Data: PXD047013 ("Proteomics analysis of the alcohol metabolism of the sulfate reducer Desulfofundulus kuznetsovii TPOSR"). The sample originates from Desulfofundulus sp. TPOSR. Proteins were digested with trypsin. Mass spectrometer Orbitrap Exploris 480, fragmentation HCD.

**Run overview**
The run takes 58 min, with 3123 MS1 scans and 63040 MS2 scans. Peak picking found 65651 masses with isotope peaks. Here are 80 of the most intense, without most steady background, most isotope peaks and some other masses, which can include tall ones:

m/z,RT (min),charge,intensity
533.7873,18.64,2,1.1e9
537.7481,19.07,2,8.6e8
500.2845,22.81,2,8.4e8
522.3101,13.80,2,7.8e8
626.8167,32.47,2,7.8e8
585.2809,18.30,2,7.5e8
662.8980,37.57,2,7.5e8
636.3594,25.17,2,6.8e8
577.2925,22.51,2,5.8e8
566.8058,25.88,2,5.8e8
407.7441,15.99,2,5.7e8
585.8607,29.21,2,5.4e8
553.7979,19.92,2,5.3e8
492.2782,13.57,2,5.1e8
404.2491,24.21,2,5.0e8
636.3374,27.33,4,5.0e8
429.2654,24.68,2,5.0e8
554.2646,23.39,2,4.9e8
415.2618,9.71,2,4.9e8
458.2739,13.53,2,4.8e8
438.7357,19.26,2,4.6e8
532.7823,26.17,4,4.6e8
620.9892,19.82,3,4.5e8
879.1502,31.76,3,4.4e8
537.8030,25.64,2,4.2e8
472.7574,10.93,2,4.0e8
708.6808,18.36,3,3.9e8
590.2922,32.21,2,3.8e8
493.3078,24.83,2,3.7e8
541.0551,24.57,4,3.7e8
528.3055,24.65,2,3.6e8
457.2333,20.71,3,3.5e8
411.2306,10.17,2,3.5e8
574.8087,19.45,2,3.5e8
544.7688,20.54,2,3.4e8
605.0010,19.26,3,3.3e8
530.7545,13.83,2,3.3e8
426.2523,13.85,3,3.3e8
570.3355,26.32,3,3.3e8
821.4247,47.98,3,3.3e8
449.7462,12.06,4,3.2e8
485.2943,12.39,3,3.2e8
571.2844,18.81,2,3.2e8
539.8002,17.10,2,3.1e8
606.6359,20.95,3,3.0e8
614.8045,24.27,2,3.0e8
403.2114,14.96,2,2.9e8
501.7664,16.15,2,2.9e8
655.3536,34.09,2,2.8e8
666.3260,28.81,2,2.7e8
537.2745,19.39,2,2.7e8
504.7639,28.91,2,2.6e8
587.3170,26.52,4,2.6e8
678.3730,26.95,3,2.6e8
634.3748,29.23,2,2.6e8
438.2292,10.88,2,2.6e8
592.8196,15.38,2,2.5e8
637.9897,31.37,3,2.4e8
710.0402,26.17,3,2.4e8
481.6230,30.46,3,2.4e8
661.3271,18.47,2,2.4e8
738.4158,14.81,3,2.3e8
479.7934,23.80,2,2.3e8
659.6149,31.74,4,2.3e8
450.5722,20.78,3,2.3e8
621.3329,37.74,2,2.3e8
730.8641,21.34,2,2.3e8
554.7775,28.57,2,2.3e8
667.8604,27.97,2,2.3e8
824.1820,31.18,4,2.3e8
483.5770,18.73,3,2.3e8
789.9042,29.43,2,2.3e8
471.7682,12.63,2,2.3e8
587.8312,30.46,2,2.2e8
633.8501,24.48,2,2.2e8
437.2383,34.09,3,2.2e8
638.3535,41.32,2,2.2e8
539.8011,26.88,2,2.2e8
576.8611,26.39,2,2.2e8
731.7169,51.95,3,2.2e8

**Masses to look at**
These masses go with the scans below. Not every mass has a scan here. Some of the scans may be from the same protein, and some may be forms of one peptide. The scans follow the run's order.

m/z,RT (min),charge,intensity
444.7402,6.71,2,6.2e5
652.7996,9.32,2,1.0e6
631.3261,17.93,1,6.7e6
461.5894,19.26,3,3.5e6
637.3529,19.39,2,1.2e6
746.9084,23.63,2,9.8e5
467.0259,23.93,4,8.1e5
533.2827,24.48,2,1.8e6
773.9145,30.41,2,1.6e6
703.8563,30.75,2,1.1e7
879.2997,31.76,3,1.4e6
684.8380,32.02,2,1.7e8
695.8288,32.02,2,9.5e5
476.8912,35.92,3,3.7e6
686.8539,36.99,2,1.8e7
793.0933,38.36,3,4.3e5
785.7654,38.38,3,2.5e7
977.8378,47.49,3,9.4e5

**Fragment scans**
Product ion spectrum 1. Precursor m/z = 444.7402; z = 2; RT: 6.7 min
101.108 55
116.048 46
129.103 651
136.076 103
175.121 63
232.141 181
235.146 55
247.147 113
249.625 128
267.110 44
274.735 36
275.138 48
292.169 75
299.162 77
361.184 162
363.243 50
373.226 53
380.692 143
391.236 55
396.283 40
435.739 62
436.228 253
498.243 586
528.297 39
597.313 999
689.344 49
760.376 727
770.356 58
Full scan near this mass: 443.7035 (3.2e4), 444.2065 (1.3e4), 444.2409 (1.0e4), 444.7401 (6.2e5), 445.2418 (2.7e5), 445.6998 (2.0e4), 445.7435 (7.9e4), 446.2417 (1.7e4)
Potential peptides:
  KYVHEGR, probability 99%
Explained peaks: {"y1": 175.12, "y2": 232.14, "y3": 361.18, "y4": 498.24, "y4++": 249.63, "y5": 597.31, "y5++": 299.16, "y6": 760.38, "y6++": 380.69, "b2": 292.17, "b3": 391.24, "b4": 528.30, "b2-NH3": 275.14, "b3-H2O": 373.23, "a1": 101.11, "a3": 363.24, "p-H2O++": 435.74, "p-NH3++": 436.23, "internal-HE": 267.11, "Imm-Y": 136.08}

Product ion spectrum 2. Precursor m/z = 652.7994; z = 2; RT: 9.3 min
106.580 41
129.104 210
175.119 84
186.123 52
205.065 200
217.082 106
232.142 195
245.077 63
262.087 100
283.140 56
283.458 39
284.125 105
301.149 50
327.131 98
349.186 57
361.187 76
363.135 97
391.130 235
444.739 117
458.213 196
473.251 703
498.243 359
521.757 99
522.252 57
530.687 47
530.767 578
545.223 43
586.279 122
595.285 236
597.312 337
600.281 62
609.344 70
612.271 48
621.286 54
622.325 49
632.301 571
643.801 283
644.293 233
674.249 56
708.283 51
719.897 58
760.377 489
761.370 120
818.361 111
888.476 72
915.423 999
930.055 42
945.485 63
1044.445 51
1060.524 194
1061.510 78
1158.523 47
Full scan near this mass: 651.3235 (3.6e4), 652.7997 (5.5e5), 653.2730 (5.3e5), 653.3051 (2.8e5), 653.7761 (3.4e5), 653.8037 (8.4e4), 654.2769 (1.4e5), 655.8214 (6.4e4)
Compared with scan 1, the neutral mass is about 416.12 Da heavier. The peaks in common include scan 1's y1, y2, y3, y4, y5 and y6. Shifted by that mass: scan 1's b2 to 708.28 (b6 here).
Potential peptides:
  DEN[Deamidated]GKYVHEGR, probability 99%
Explained peaks: {"y1": 175.12, "y2": 232.14, "y3": 361.19, "y4": 498.24, "y5": 597.31, "y6": 760.38, "y7": 888.48, "y7++": 444.74, "y8": 945.49, "y8++": 473.25, "y9": 1060.52, "y9++": 530.77, "y10++": 595.29, "b2": 245.08, "b5": 545.22, "b6": 708.28, "y9-H2O++": 521.76, "y9-NH3++": 522.25, "y10-H2O++": 586.28, "a2": 217.08, "p-H2O++": 643.80, "p-NH3++": 644.29, "internal-GK": 186.12, "internal-GKY": 349.19}

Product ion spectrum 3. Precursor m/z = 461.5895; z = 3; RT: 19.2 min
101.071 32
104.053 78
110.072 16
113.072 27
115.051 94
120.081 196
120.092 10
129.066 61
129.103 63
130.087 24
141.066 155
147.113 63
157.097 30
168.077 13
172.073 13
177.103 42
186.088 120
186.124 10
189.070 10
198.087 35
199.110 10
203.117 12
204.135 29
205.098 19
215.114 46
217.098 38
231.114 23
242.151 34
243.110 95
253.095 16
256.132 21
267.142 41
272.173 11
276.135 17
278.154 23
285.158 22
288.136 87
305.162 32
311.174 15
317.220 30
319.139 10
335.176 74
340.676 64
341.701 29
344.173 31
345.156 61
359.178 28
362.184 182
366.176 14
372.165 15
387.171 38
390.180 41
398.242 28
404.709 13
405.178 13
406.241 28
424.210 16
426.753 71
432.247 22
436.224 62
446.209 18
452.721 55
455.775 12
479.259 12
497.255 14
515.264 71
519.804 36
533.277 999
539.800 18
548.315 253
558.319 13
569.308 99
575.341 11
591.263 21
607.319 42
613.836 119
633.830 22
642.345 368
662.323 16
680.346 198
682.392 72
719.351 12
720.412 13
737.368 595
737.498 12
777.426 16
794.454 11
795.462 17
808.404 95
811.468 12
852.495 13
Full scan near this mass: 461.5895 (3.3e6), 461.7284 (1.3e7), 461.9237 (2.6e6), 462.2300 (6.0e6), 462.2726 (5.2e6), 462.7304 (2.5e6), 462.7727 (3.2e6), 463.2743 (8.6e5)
Potential peptides:
  VGMGGAVHVFRPR, probability 99%
Explained peaks: {"y2": 272.17, "y4": 575.34, "y6": 811.47, "y6++": 406.24, "y7++": 455.78, "y9++": 519.80, "y10++": 548.32, "y11++": 613.84, "y12++": 642.35, "b2": 157.10, "b3": 288.14, "b4": 345.16, "b9": 808.40, "b9++": 404.71, "y4-NH3": 558.32, "y6-NH3": 794.45, "y10-NH3++": 539.80, "y12-NH3++": 633.83, "a2": 129.10, "internal-GGA": 186.09, "internal-GGAV": 285.16, "Imm-M": 104.05, "Imm-H": 110.07, "Imm-F": 120.08}

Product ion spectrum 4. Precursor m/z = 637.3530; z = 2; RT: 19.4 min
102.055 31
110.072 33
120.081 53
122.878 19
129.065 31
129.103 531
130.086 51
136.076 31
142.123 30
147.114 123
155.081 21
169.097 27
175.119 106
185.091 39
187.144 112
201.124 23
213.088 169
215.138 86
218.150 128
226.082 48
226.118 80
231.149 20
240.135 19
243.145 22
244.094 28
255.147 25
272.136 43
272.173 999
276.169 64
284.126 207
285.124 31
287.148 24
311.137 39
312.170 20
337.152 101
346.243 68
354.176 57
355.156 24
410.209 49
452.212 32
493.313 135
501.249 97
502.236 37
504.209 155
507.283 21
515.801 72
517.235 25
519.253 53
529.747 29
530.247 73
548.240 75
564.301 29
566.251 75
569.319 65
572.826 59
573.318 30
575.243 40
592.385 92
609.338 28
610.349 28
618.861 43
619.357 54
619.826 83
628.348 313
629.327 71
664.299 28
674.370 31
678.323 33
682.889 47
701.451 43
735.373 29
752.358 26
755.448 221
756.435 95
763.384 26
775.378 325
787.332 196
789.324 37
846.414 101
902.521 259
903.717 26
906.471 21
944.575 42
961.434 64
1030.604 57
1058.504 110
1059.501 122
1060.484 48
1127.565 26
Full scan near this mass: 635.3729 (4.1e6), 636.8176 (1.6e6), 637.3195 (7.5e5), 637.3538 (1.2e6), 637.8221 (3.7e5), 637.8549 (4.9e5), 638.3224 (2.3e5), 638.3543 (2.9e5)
Potential peptides:
  ENKFYVFKAK, probability 99%
Explained peaks: {"y1": 147.11, "y2": 218.15, "y3": 346.24, "y4": 493.31, "y5": 592.39, "y6": 755.45, "y7": 902.52, "y8": 1030.60, "y8++": 515.80, "y9++": 572.83, "b2": 244.09, "b4": 519.25, "b9++": 564.30, "y1-H2O": 129.10, "y1-NH3": 130.09, "y2-NH3": 201.12, "b2-H2O": 226.08, "b3-H2O": 354.18, "b3-NH3": 355.16, "b4-H2O": 501.25, "b4-NH3": 502.24, "b5-H2O": 664.30, "b6-H2O": 763.38, "a1": 102.06, "p-H2O++": 628.35, "internal-FYV": 410.21, "Imm-F": 120.08, "Imm-Y": 136.08}

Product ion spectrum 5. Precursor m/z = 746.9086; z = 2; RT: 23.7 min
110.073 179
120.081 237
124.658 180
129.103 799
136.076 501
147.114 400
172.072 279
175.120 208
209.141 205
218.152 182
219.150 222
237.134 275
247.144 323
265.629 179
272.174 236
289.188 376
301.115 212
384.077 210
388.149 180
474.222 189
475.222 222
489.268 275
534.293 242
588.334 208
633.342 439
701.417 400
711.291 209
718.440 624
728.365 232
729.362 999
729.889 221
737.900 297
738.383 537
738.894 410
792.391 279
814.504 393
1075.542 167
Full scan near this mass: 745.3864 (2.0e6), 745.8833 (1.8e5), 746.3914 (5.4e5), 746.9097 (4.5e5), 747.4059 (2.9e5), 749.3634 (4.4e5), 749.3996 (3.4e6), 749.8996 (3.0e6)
Potential peptides:
  NGESYKIIVAEAAK, probability 99%
Explained peaks: {"y1": 147.11, "y2": 218.15, "y3": 289.19, "y5": 489.27, "y6": 588.33, "y7": 701.42, "y8": 814.50, "b2": 172.07, "b3": 301.12, "b4": 388.15, "b7": 792.39, "y1-H2O": 129.10, "p-H2O++": 737.90, "Imm-Y": 136.08}

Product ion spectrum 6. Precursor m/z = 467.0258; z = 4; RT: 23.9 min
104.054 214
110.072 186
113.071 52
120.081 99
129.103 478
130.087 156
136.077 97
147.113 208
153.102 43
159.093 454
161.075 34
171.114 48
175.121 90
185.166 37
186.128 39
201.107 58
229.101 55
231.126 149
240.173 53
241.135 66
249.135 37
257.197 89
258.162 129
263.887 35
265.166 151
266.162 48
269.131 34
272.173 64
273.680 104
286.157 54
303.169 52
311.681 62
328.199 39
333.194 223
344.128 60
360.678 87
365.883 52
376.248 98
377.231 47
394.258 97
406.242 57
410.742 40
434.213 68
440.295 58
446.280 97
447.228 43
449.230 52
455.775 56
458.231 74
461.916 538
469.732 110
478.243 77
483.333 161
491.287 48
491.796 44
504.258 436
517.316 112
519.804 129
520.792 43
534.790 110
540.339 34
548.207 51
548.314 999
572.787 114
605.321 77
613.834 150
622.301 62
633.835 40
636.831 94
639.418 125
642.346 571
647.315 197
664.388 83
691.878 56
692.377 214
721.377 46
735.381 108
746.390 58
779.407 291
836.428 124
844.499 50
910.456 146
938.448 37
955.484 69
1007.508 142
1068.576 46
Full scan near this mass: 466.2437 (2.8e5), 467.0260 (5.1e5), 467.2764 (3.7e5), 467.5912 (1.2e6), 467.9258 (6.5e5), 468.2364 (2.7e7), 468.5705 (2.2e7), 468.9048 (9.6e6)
Against scan 3, this peptide measures about 482.33 Da heavier. The peaks in common include that scan's y2, y6++, y7++, y9++, y10++, y11++ and y12++. Moved by the same mass: that scan's b2 to 639.42 (b7 here).
Potential peptides:
  AKAVLVGMGGAVHVFRPR, probability 99%
Explained peaks: {"y1": 175.12, "y2": 272.17, "y6++": 406.24, "y7++": 455.78, "y8++": 491.29, "y9++": 519.80, "y10++": 548.31, "y10+++": 365.88, "y11++": 613.83, "y12++": 642.35, "y13++": 691.88, "b5": 483.33, "b7": 639.42, "y11-NH3++": 605.32, "y12-NH3++": 633.84, "Imm-M": 104.05, "Imm-H": 110.07, "Imm-F": 120.08}

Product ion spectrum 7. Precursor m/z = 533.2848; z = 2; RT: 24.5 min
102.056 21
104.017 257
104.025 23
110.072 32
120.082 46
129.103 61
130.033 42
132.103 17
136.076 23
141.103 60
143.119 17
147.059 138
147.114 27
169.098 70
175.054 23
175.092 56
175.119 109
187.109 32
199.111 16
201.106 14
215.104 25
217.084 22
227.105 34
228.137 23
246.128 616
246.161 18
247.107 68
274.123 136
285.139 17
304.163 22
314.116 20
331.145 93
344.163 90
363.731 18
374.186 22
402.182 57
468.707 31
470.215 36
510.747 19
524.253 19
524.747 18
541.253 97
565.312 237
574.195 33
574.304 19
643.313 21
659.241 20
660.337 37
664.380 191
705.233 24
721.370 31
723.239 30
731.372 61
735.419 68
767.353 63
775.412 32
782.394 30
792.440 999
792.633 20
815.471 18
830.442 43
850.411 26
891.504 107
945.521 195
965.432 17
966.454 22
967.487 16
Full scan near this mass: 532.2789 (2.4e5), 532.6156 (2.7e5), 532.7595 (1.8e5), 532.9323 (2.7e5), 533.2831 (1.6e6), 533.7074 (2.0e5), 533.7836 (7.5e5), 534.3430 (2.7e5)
Potential peptides:
  C[Propionamide]VGAVGFSVR, probability 99%
Explained peaks: {"y1": 175.12, "y5": 565.31, "y6": 664.38, "y7": 735.42, "y8": 792.44, "y9": 891.50, "b2": 274.12, "b3": 331.15, "b4": 402.18, "y8-NH3": 775.41, "a1": 147.06, "a2": 246.13, "a4": 374.19, "internal-SV-H2O": 169.10, "internal-SV": 187.11, "internal-VGA": 228.14, "Imm-F": 120.08}

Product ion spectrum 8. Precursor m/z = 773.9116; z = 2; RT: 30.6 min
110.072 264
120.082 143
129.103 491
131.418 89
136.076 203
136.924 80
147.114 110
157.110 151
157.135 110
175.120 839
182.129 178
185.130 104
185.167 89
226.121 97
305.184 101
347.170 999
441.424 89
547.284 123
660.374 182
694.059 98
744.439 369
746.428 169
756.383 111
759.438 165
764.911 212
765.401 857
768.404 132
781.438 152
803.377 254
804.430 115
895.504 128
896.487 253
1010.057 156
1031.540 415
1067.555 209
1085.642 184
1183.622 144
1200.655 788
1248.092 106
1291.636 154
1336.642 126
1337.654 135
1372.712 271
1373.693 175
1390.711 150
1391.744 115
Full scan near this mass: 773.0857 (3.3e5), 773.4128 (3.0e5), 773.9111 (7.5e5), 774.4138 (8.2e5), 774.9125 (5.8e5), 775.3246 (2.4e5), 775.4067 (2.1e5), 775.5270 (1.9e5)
Potential peptides:
  RVFIVEPLMDGDR, probability 80%
Explained peaks: {"y1": 175.12, "y3": 347.17, "y7": 803.38, "y11": 1291.64, "y12": 1390.71, "b6": 744.44, "b10": 1200.66, "b12": 1372.71, "y1-H2O": 157.11, "y12-NH3": 1373.69, "b10-NH3": 1183.62, "p-H2O++": 764.91, "p-NH3++": 765.40, "Imm-F": 120.08}

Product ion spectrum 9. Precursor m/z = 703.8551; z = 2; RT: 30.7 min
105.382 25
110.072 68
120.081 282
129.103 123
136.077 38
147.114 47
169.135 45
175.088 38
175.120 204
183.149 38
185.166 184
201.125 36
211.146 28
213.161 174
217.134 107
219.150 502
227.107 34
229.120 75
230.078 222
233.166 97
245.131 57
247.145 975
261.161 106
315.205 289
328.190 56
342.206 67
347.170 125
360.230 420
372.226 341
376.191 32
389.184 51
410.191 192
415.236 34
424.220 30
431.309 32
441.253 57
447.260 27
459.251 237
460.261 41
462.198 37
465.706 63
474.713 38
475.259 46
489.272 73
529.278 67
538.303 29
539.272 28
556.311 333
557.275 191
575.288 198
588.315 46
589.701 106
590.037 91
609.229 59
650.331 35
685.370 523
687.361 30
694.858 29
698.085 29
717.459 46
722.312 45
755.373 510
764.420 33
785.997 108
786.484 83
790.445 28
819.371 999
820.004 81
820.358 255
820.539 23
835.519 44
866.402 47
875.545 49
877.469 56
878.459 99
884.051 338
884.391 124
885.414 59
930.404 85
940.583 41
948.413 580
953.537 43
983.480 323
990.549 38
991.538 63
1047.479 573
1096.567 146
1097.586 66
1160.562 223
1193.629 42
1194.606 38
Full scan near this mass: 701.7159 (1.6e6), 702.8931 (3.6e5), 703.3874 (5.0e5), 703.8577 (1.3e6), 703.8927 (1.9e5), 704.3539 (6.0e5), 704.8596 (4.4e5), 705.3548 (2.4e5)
Potential peptides:
  VFIVEPLM[Oxidation]DGDR, probability 99%
Explained peaks: {"y1": 175.12, "y3": 347.17, "y4": 462.20, "y5": 609.23, "y6": 722.31, "y7": 819.37, "y7++": 410.19, "y8": 948.41, "y8++": 474.71, "y9": 1047.48, "y10": 1160.56, "b2": 247.15, "b3": 360.23, "y7-CH4SO": 755.37, "y8-H2O": 930.40, "y8-H2O++": 465.71, "y9-CH4SO": 983.48, "y10-CH4SO": 1096.57, "a2": 219.15, "p-H2O++": 694.86, "internal-PL-CO": 183.15, "internal-IV-CO": 185.17, "internal-VE-CO": 201.13, "internal-PL": 211.15, "internal-IV": 213.16, "internal-VE": 229.12, "internal-FI-CO": 233.17, "internal-FI": 261.16, "internal-IVE": 342.21, "internal-FIVE": 489.27, "Imm-F": 120.08}

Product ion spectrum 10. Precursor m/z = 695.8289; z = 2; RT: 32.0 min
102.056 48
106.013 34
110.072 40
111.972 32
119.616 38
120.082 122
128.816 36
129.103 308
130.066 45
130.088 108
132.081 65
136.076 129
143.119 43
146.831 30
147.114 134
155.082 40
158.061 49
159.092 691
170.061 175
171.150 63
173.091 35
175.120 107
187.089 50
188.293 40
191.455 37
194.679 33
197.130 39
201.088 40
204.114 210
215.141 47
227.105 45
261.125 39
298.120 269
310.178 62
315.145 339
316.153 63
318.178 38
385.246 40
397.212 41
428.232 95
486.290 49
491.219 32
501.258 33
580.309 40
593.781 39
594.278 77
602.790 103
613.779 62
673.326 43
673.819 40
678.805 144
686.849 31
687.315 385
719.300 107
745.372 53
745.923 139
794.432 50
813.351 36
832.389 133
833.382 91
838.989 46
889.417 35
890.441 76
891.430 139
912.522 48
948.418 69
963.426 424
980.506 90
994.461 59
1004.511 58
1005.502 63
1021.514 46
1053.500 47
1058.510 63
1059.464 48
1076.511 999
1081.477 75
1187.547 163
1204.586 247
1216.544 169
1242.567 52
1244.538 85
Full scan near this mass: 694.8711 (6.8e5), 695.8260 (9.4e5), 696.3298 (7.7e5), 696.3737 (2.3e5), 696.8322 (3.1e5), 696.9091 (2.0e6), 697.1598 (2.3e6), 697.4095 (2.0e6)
Potential peptides:
  WQIMINGESYK with a sodium ion in place of a proton (+21.982 Da) (unlocalised), probability 90%
Explained peaks: {"y1": 147.11, "y2": 310.18, "y3": 397.21, "y6": 719.30, "y7": 832.39, "y8": 963.43, "y9": 1076.51, "y10": 1204.59, "y10++": 602.79, "b2": 315.15, "b3": 428.23, "b8": 994.46, "b9": 1081.48, "b10": 1244.54, "y1-H2O": 129.10, "y1-NH3": 130.09, "y9-H2O": 1058.51, "y10-NH3": 1187.55, "y10-H2O++": 593.78, "y10-NH3++": 594.28, "b2-NH3": 298.12, "a10": 1216.54, "p-NH3++": 687.32, "Imm-Y": 136.08, "Imm-W": 159.09}

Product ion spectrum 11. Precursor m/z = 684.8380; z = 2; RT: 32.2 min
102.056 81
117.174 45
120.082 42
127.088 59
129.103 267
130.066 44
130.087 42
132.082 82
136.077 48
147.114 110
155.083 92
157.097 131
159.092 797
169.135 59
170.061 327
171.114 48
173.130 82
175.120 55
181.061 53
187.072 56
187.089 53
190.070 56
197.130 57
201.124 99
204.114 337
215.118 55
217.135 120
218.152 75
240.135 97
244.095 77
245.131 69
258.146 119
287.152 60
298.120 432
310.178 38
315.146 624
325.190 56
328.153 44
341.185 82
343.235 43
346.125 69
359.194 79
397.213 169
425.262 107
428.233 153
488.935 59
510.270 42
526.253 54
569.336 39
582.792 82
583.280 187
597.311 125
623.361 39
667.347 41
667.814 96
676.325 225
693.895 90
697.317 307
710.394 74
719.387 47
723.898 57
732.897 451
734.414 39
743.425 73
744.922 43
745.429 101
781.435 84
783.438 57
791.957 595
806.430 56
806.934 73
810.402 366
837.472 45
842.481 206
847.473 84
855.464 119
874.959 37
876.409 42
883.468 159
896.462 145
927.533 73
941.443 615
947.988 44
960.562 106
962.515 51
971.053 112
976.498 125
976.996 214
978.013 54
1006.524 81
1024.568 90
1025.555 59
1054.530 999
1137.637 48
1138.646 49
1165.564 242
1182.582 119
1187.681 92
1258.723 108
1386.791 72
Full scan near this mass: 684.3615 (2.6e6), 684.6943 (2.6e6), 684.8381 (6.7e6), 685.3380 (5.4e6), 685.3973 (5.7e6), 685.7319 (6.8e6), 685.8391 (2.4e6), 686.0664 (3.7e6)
Compared with scan 10, the neutral mass is about 21.98 Da lighter. Shared peaks include scan 10's b2, b3, y1, y2 and y3. Shifted by that mass: that scan's y6 to 697.32, y7 to 810.40, y8 to 941.44, y9 to 1054.53, y10 to 1182.58.
Potential peptides:
  WQIMINGESYK, probability 99%
Explained peaks: {"y1": 147.11, "y2": 310.18, "y3": 397.21, "y4": 526.25, "y5": 583.28, "y6": 697.32, "y7": 810.40, "y8": 941.44, "y9": 1054.53, "y10": 1182.58, "b2": 315.15, "b3": 428.23, "y1-H2O": 129.10, "y1-NH3": 130.09, "y10-NH3": 1165.56, "y10-H2O++": 582.79, "b2-NH3": 298.12, "a2": 287.15, "p-NH3++": 676.33, "internal-GE": 187.07, "internal-IM": 245.13, "Imm-E": 102.06, "Imm-Y": 136.08, "Imm-W": 159.09}
Likely also present: ISGLTPVQANILKQEMLAK, 3+, precursor 685.40. Ions: b2 201.12, y2 218.15, b3 258.15, b6 569.34, y7 847.47, y8 960.56, y10 1187.68, y11 1258.72, y12 1386.79

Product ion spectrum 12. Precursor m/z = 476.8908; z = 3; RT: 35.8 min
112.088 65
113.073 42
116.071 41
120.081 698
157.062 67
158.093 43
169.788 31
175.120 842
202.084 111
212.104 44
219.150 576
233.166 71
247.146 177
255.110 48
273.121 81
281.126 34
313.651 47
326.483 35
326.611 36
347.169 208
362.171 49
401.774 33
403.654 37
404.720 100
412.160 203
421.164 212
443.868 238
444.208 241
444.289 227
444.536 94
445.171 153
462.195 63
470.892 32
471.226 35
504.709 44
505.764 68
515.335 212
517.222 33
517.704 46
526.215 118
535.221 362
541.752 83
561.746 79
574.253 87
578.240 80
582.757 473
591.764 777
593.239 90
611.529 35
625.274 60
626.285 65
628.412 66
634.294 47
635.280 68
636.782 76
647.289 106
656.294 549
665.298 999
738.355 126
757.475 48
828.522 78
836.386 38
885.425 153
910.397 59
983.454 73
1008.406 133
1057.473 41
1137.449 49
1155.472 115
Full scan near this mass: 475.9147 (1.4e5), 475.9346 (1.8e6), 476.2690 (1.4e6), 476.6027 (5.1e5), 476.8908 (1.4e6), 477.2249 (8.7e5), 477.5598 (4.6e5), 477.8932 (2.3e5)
Compared with scan 9, this peptide measures about 21.95 Da heavier. Recurring here: that scan's b2, y1, y3 and y4.
Potential peptides:
  VFIVEPLMDGDR and a calcium ion in place of two protons (+37.947 Da), position not fixed by the fragments, probability 90%
Explained peaks: {"y1": 175.12, "y3": 347.17, "y4": 462.20, "y5": 593.24, "y9++": 535.22, "y10++": 591.76, "y11++": 665.30, "y11+++": 443.87, "b2": 247.15, "b5": 626.29, "y1-NH3": 158.09, "y2-NH3": 273.12, "y4-NH3": 445.17, "y9-H2O++": 526.22, "y10-H2O++": 582.76, "y11-H2O++": 656.29, "a2": 219.15, "p-H2O+++": 470.89, "Imm-R-NH3": 112.09, "Imm-F": 120.08, "p-H2O+++ iso1": 471.23}

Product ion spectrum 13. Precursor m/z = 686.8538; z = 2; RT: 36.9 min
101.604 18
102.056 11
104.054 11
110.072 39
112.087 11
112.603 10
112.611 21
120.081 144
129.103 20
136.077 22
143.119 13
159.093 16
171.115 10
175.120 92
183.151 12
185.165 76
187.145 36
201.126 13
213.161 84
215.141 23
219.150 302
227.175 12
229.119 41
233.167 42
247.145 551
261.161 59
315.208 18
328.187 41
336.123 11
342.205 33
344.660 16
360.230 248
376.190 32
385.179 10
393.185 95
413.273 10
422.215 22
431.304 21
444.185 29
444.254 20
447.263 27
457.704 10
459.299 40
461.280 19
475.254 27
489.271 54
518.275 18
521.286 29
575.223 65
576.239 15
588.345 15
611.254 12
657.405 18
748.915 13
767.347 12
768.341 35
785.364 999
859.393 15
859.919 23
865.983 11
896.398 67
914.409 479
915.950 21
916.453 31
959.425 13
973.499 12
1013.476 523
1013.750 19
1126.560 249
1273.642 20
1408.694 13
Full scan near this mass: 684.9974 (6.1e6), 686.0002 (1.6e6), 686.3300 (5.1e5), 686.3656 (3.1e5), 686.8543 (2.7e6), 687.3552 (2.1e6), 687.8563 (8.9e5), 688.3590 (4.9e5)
Potential peptides:
  VFIVEPLMD[Dehydrated]GDR, probability 45%
  VFIVEPLMDGD[Dehydrated]R, probability 45%
Explained peaks (best match): {"y1": 175.12, "y4": 444.19, "y5": 575.22, "y6++": 344.66, "y7": 785.36, "y7++": 393.19, "y8": 914.41, "y8++": 457.70, "y9": 1013.48, "y10": 1126.56, "b2": 247.15, "b3": 360.23, "b4": 459.30, "b5": 588.35, "y7-H2O": 767.35, "y7-NH3": 768.34, "y8-H2O": 896.40, "a2": 219.15, "a4": 431.30, "internal-IV-CO": 185.17, "internal-VE-CO": 201.13, "internal-IV": 213.16, "internal-VE": 229.12, "internal-FI-CO": 233.17, "internal-FI": 261.16, "internal-IVE": 342.21, "internal-FIVE": 489.27, "internal-PLMD[Dehydrated]GD": 611.25, "Imm-E": 102.06, "Imm-M": 104.05, "Imm-R-NH3": 112.09, "Imm-F": 120.08}

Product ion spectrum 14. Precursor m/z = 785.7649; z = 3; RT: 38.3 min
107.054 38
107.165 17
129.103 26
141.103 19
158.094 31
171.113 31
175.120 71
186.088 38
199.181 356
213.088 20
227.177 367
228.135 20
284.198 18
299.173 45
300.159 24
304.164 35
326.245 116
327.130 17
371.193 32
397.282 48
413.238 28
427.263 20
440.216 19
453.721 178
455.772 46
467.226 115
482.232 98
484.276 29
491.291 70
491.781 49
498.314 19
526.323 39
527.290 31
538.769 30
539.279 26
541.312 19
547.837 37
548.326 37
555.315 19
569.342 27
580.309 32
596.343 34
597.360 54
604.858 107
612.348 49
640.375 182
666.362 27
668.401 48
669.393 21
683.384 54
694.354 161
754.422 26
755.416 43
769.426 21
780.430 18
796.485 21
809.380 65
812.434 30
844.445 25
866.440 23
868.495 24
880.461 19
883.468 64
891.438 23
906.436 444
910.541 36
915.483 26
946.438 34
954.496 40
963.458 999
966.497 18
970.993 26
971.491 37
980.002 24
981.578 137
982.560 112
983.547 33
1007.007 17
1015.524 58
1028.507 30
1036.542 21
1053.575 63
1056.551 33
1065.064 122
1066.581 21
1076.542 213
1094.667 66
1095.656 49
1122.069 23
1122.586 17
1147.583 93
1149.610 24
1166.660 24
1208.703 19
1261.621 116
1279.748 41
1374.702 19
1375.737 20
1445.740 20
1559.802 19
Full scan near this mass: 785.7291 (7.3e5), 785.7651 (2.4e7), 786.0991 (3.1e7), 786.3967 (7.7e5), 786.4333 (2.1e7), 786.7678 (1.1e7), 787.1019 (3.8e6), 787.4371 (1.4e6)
Potential peptides:
  IIVAEAAKNALNALGPDNIYER, probability 99%
Explained peaks: {"y1": 175.12, "y2": 304.16, "y3": 467.23, "y4": 580.31, "y5": 694.35, "y6": 809.38, "y7": 906.44, "y7++": 453.72, "y8": 963.46, "y8++": 482.23, "y9": 1076.54, "y9++": 538.77, "y10": 1147.58, "y11": 1261.62, "y12": 1374.70, "y13": 1445.74, "y14": 1559.80, "y15++": 844.45, "y17++": 915.48, "y18++": 980.00, "y19++": 1015.52, "y20++": 1065.06, "b2": 227.18, "b3": 326.25, "b4": 397.28, "b5": 526.32, "b6": 597.36, "b7": 668.40, "b8": 796.49, "b9": 910.54, "b9++": 455.77, "b10": 981.58, "b10++": 491.29, "b11": 1094.67, "b11++": 547.84, "b12": 1208.70, "b12++": 604.86, "b13": 1279.75, "b13++": 640.38, "y1-NH3": 158.09, "y8-NH3": 946.44, "y18-H2O++": 970.99, "y18-NH3++": 971.49, "y19-NH3++": 1007.01, "y20-NH3++": 1056.55, "b12-NH3++": 596.34, "a2": 199.18, "internal-VA": 171.11, "internal-NA": 186.09, "internal-PD": 213.09, "internal-LN": 228.14, "internal-IVA": 284.20, "internal-NAL": 299.17, "internal-VAE": 300.16, "internal-PDN": 327.13, "internal-VAEA": 371.19, "internal-IVAE": 413.24, "internal-PDNI": 440.22}

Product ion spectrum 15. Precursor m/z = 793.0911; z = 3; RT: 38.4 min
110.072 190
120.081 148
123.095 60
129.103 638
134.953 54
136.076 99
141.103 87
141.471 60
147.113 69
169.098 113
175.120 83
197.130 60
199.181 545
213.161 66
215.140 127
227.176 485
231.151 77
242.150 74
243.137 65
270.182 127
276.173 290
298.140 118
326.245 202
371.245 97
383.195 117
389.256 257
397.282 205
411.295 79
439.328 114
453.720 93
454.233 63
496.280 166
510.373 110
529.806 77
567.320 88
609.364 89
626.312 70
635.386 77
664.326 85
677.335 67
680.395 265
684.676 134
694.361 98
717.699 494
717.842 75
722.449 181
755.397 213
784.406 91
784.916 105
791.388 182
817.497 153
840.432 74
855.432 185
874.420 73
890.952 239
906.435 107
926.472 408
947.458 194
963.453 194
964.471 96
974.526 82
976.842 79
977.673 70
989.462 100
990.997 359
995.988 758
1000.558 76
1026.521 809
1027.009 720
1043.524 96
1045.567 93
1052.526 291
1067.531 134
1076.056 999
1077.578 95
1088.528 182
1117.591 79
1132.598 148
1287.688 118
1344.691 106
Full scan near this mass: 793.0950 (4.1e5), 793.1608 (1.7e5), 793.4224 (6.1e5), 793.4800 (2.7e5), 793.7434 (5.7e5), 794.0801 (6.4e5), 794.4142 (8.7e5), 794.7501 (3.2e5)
Potential peptides: unassigned

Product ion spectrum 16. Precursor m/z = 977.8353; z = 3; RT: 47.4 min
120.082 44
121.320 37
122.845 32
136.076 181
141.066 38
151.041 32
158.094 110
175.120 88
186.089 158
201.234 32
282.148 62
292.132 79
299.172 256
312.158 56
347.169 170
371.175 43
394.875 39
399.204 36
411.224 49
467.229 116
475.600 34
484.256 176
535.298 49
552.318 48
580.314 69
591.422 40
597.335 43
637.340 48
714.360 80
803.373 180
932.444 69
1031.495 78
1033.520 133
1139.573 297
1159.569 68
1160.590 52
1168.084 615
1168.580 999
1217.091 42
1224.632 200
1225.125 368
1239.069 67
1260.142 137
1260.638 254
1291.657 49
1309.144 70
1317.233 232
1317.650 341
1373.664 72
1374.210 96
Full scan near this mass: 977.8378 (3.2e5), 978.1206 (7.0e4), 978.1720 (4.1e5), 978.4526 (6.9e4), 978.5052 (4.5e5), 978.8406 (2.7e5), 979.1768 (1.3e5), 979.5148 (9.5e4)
Potential peptides:
  NALNALGPDNIYERVFIVEPLMDGDR, probability 90%
Explained peaks: {"y1": 175.12, "y3": 347.17, "y7": 803.37, "y9": 1031.50, "y11": 1291.66, "y17++": 1033.52, "y19++": 1139.57, "y20++": 1168.08, "y21++": 1224.63, "y22++": 1260.14, "b2": 186.09, "b3": 299.17, "b5": 484.26, "b6": 597.34, "y12-NH3": 1373.66, "y20-NH3++": 1159.57, "b3-NH3": 282.15, "b5-NH3": 467.23, "b6-NH3": 580.31, "b7-NH3": 637.34, "a2": 158.09, "Imm-F": 120.08, "Imm-Y": 136.08, "y20++ iso1": 1168.58, "y21++ iso1": 1225.13, "y22++ iso1": 1260.64}

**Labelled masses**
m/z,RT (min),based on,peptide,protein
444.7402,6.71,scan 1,KYVHEGR,Adenylylsulfate reductase subunit A (A0A1M6L506)
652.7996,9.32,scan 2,DEN[Deamidated]GKYVHEGR,Adenylylsulfate reductase subunit A (A0A1M6L506)
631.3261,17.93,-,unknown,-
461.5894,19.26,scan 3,VGMGGAVHVFRPR,Adenylylsulfate reductase subunit A (A0A1M6L506)
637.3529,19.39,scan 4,ENKFYVFKAK,Adenylylsulfate reductase subunit A (A0A1M6L506)
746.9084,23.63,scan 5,NGESYKIIVAEAAK,Adenylylsulfate reductase subunit A (A0A1M6L506)
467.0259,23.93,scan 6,AKAVLVGMGGAVHVFRPR,Adenylylsulfate reductase subunit A (A0A1M6L506)
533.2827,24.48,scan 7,C[Propionamide]VGAVGFSVR,Adenylylsulfate reductase subunit A (A0A1M6L506)
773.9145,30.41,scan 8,RVFIVEPLMDGDR (uncertain),"Adenylylsulfate reductase subunit A (A0A1M6L506), if the peptide is right"
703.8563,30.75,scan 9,VFIVEPLM[Oxidation]DGDR,Adenylylsulfate reductase subunit A (A0A1M6L506)
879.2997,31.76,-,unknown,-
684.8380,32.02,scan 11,WQIMINGESYK,Adenylylsulfate reductase subunit A (A0A1M6L506)
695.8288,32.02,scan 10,WQIMINGESYK with a sodium ion in place of a proton (+21.982 Da); the site is not settled,Adenylylsulfate reductase subunit A (A0A1M6L506)
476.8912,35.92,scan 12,"VFIVEPLMDGDR plus a calcium ion in place of two protons (+37.947 Da), site not determined",Adenylylsulfate reductase subunit A (A0A1M6L506)
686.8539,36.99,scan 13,VFIVEPLMD[Dehydrated]GDR (site uncertain),Adenylylsulfate reductase subunit A (A0A1M6L506)
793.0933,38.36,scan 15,unknown,-
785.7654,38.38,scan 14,IIVAEAAKNALNALGPDNIYER,Adenylylsulfate reductase subunit A (A0A1M6L506)
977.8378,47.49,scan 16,NALNALGPDNIYERVFIVEPLMDGDR,Adenylylsulfate reductase subunit A (A0A1M6L506)

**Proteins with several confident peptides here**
- Scans 1, 2, 3, 4, 5, 6, 7, 9, 10, 11, 12, 13, 14 and 16: 11 peptides of Adenylylsulfate reductase subunit A (SAMN02745219_03058, A0A1M6L506, Desulfofundulus thermosubterraneus). These scans cover residues 118-209 of its 627 residues. Scan 8 may belong here too.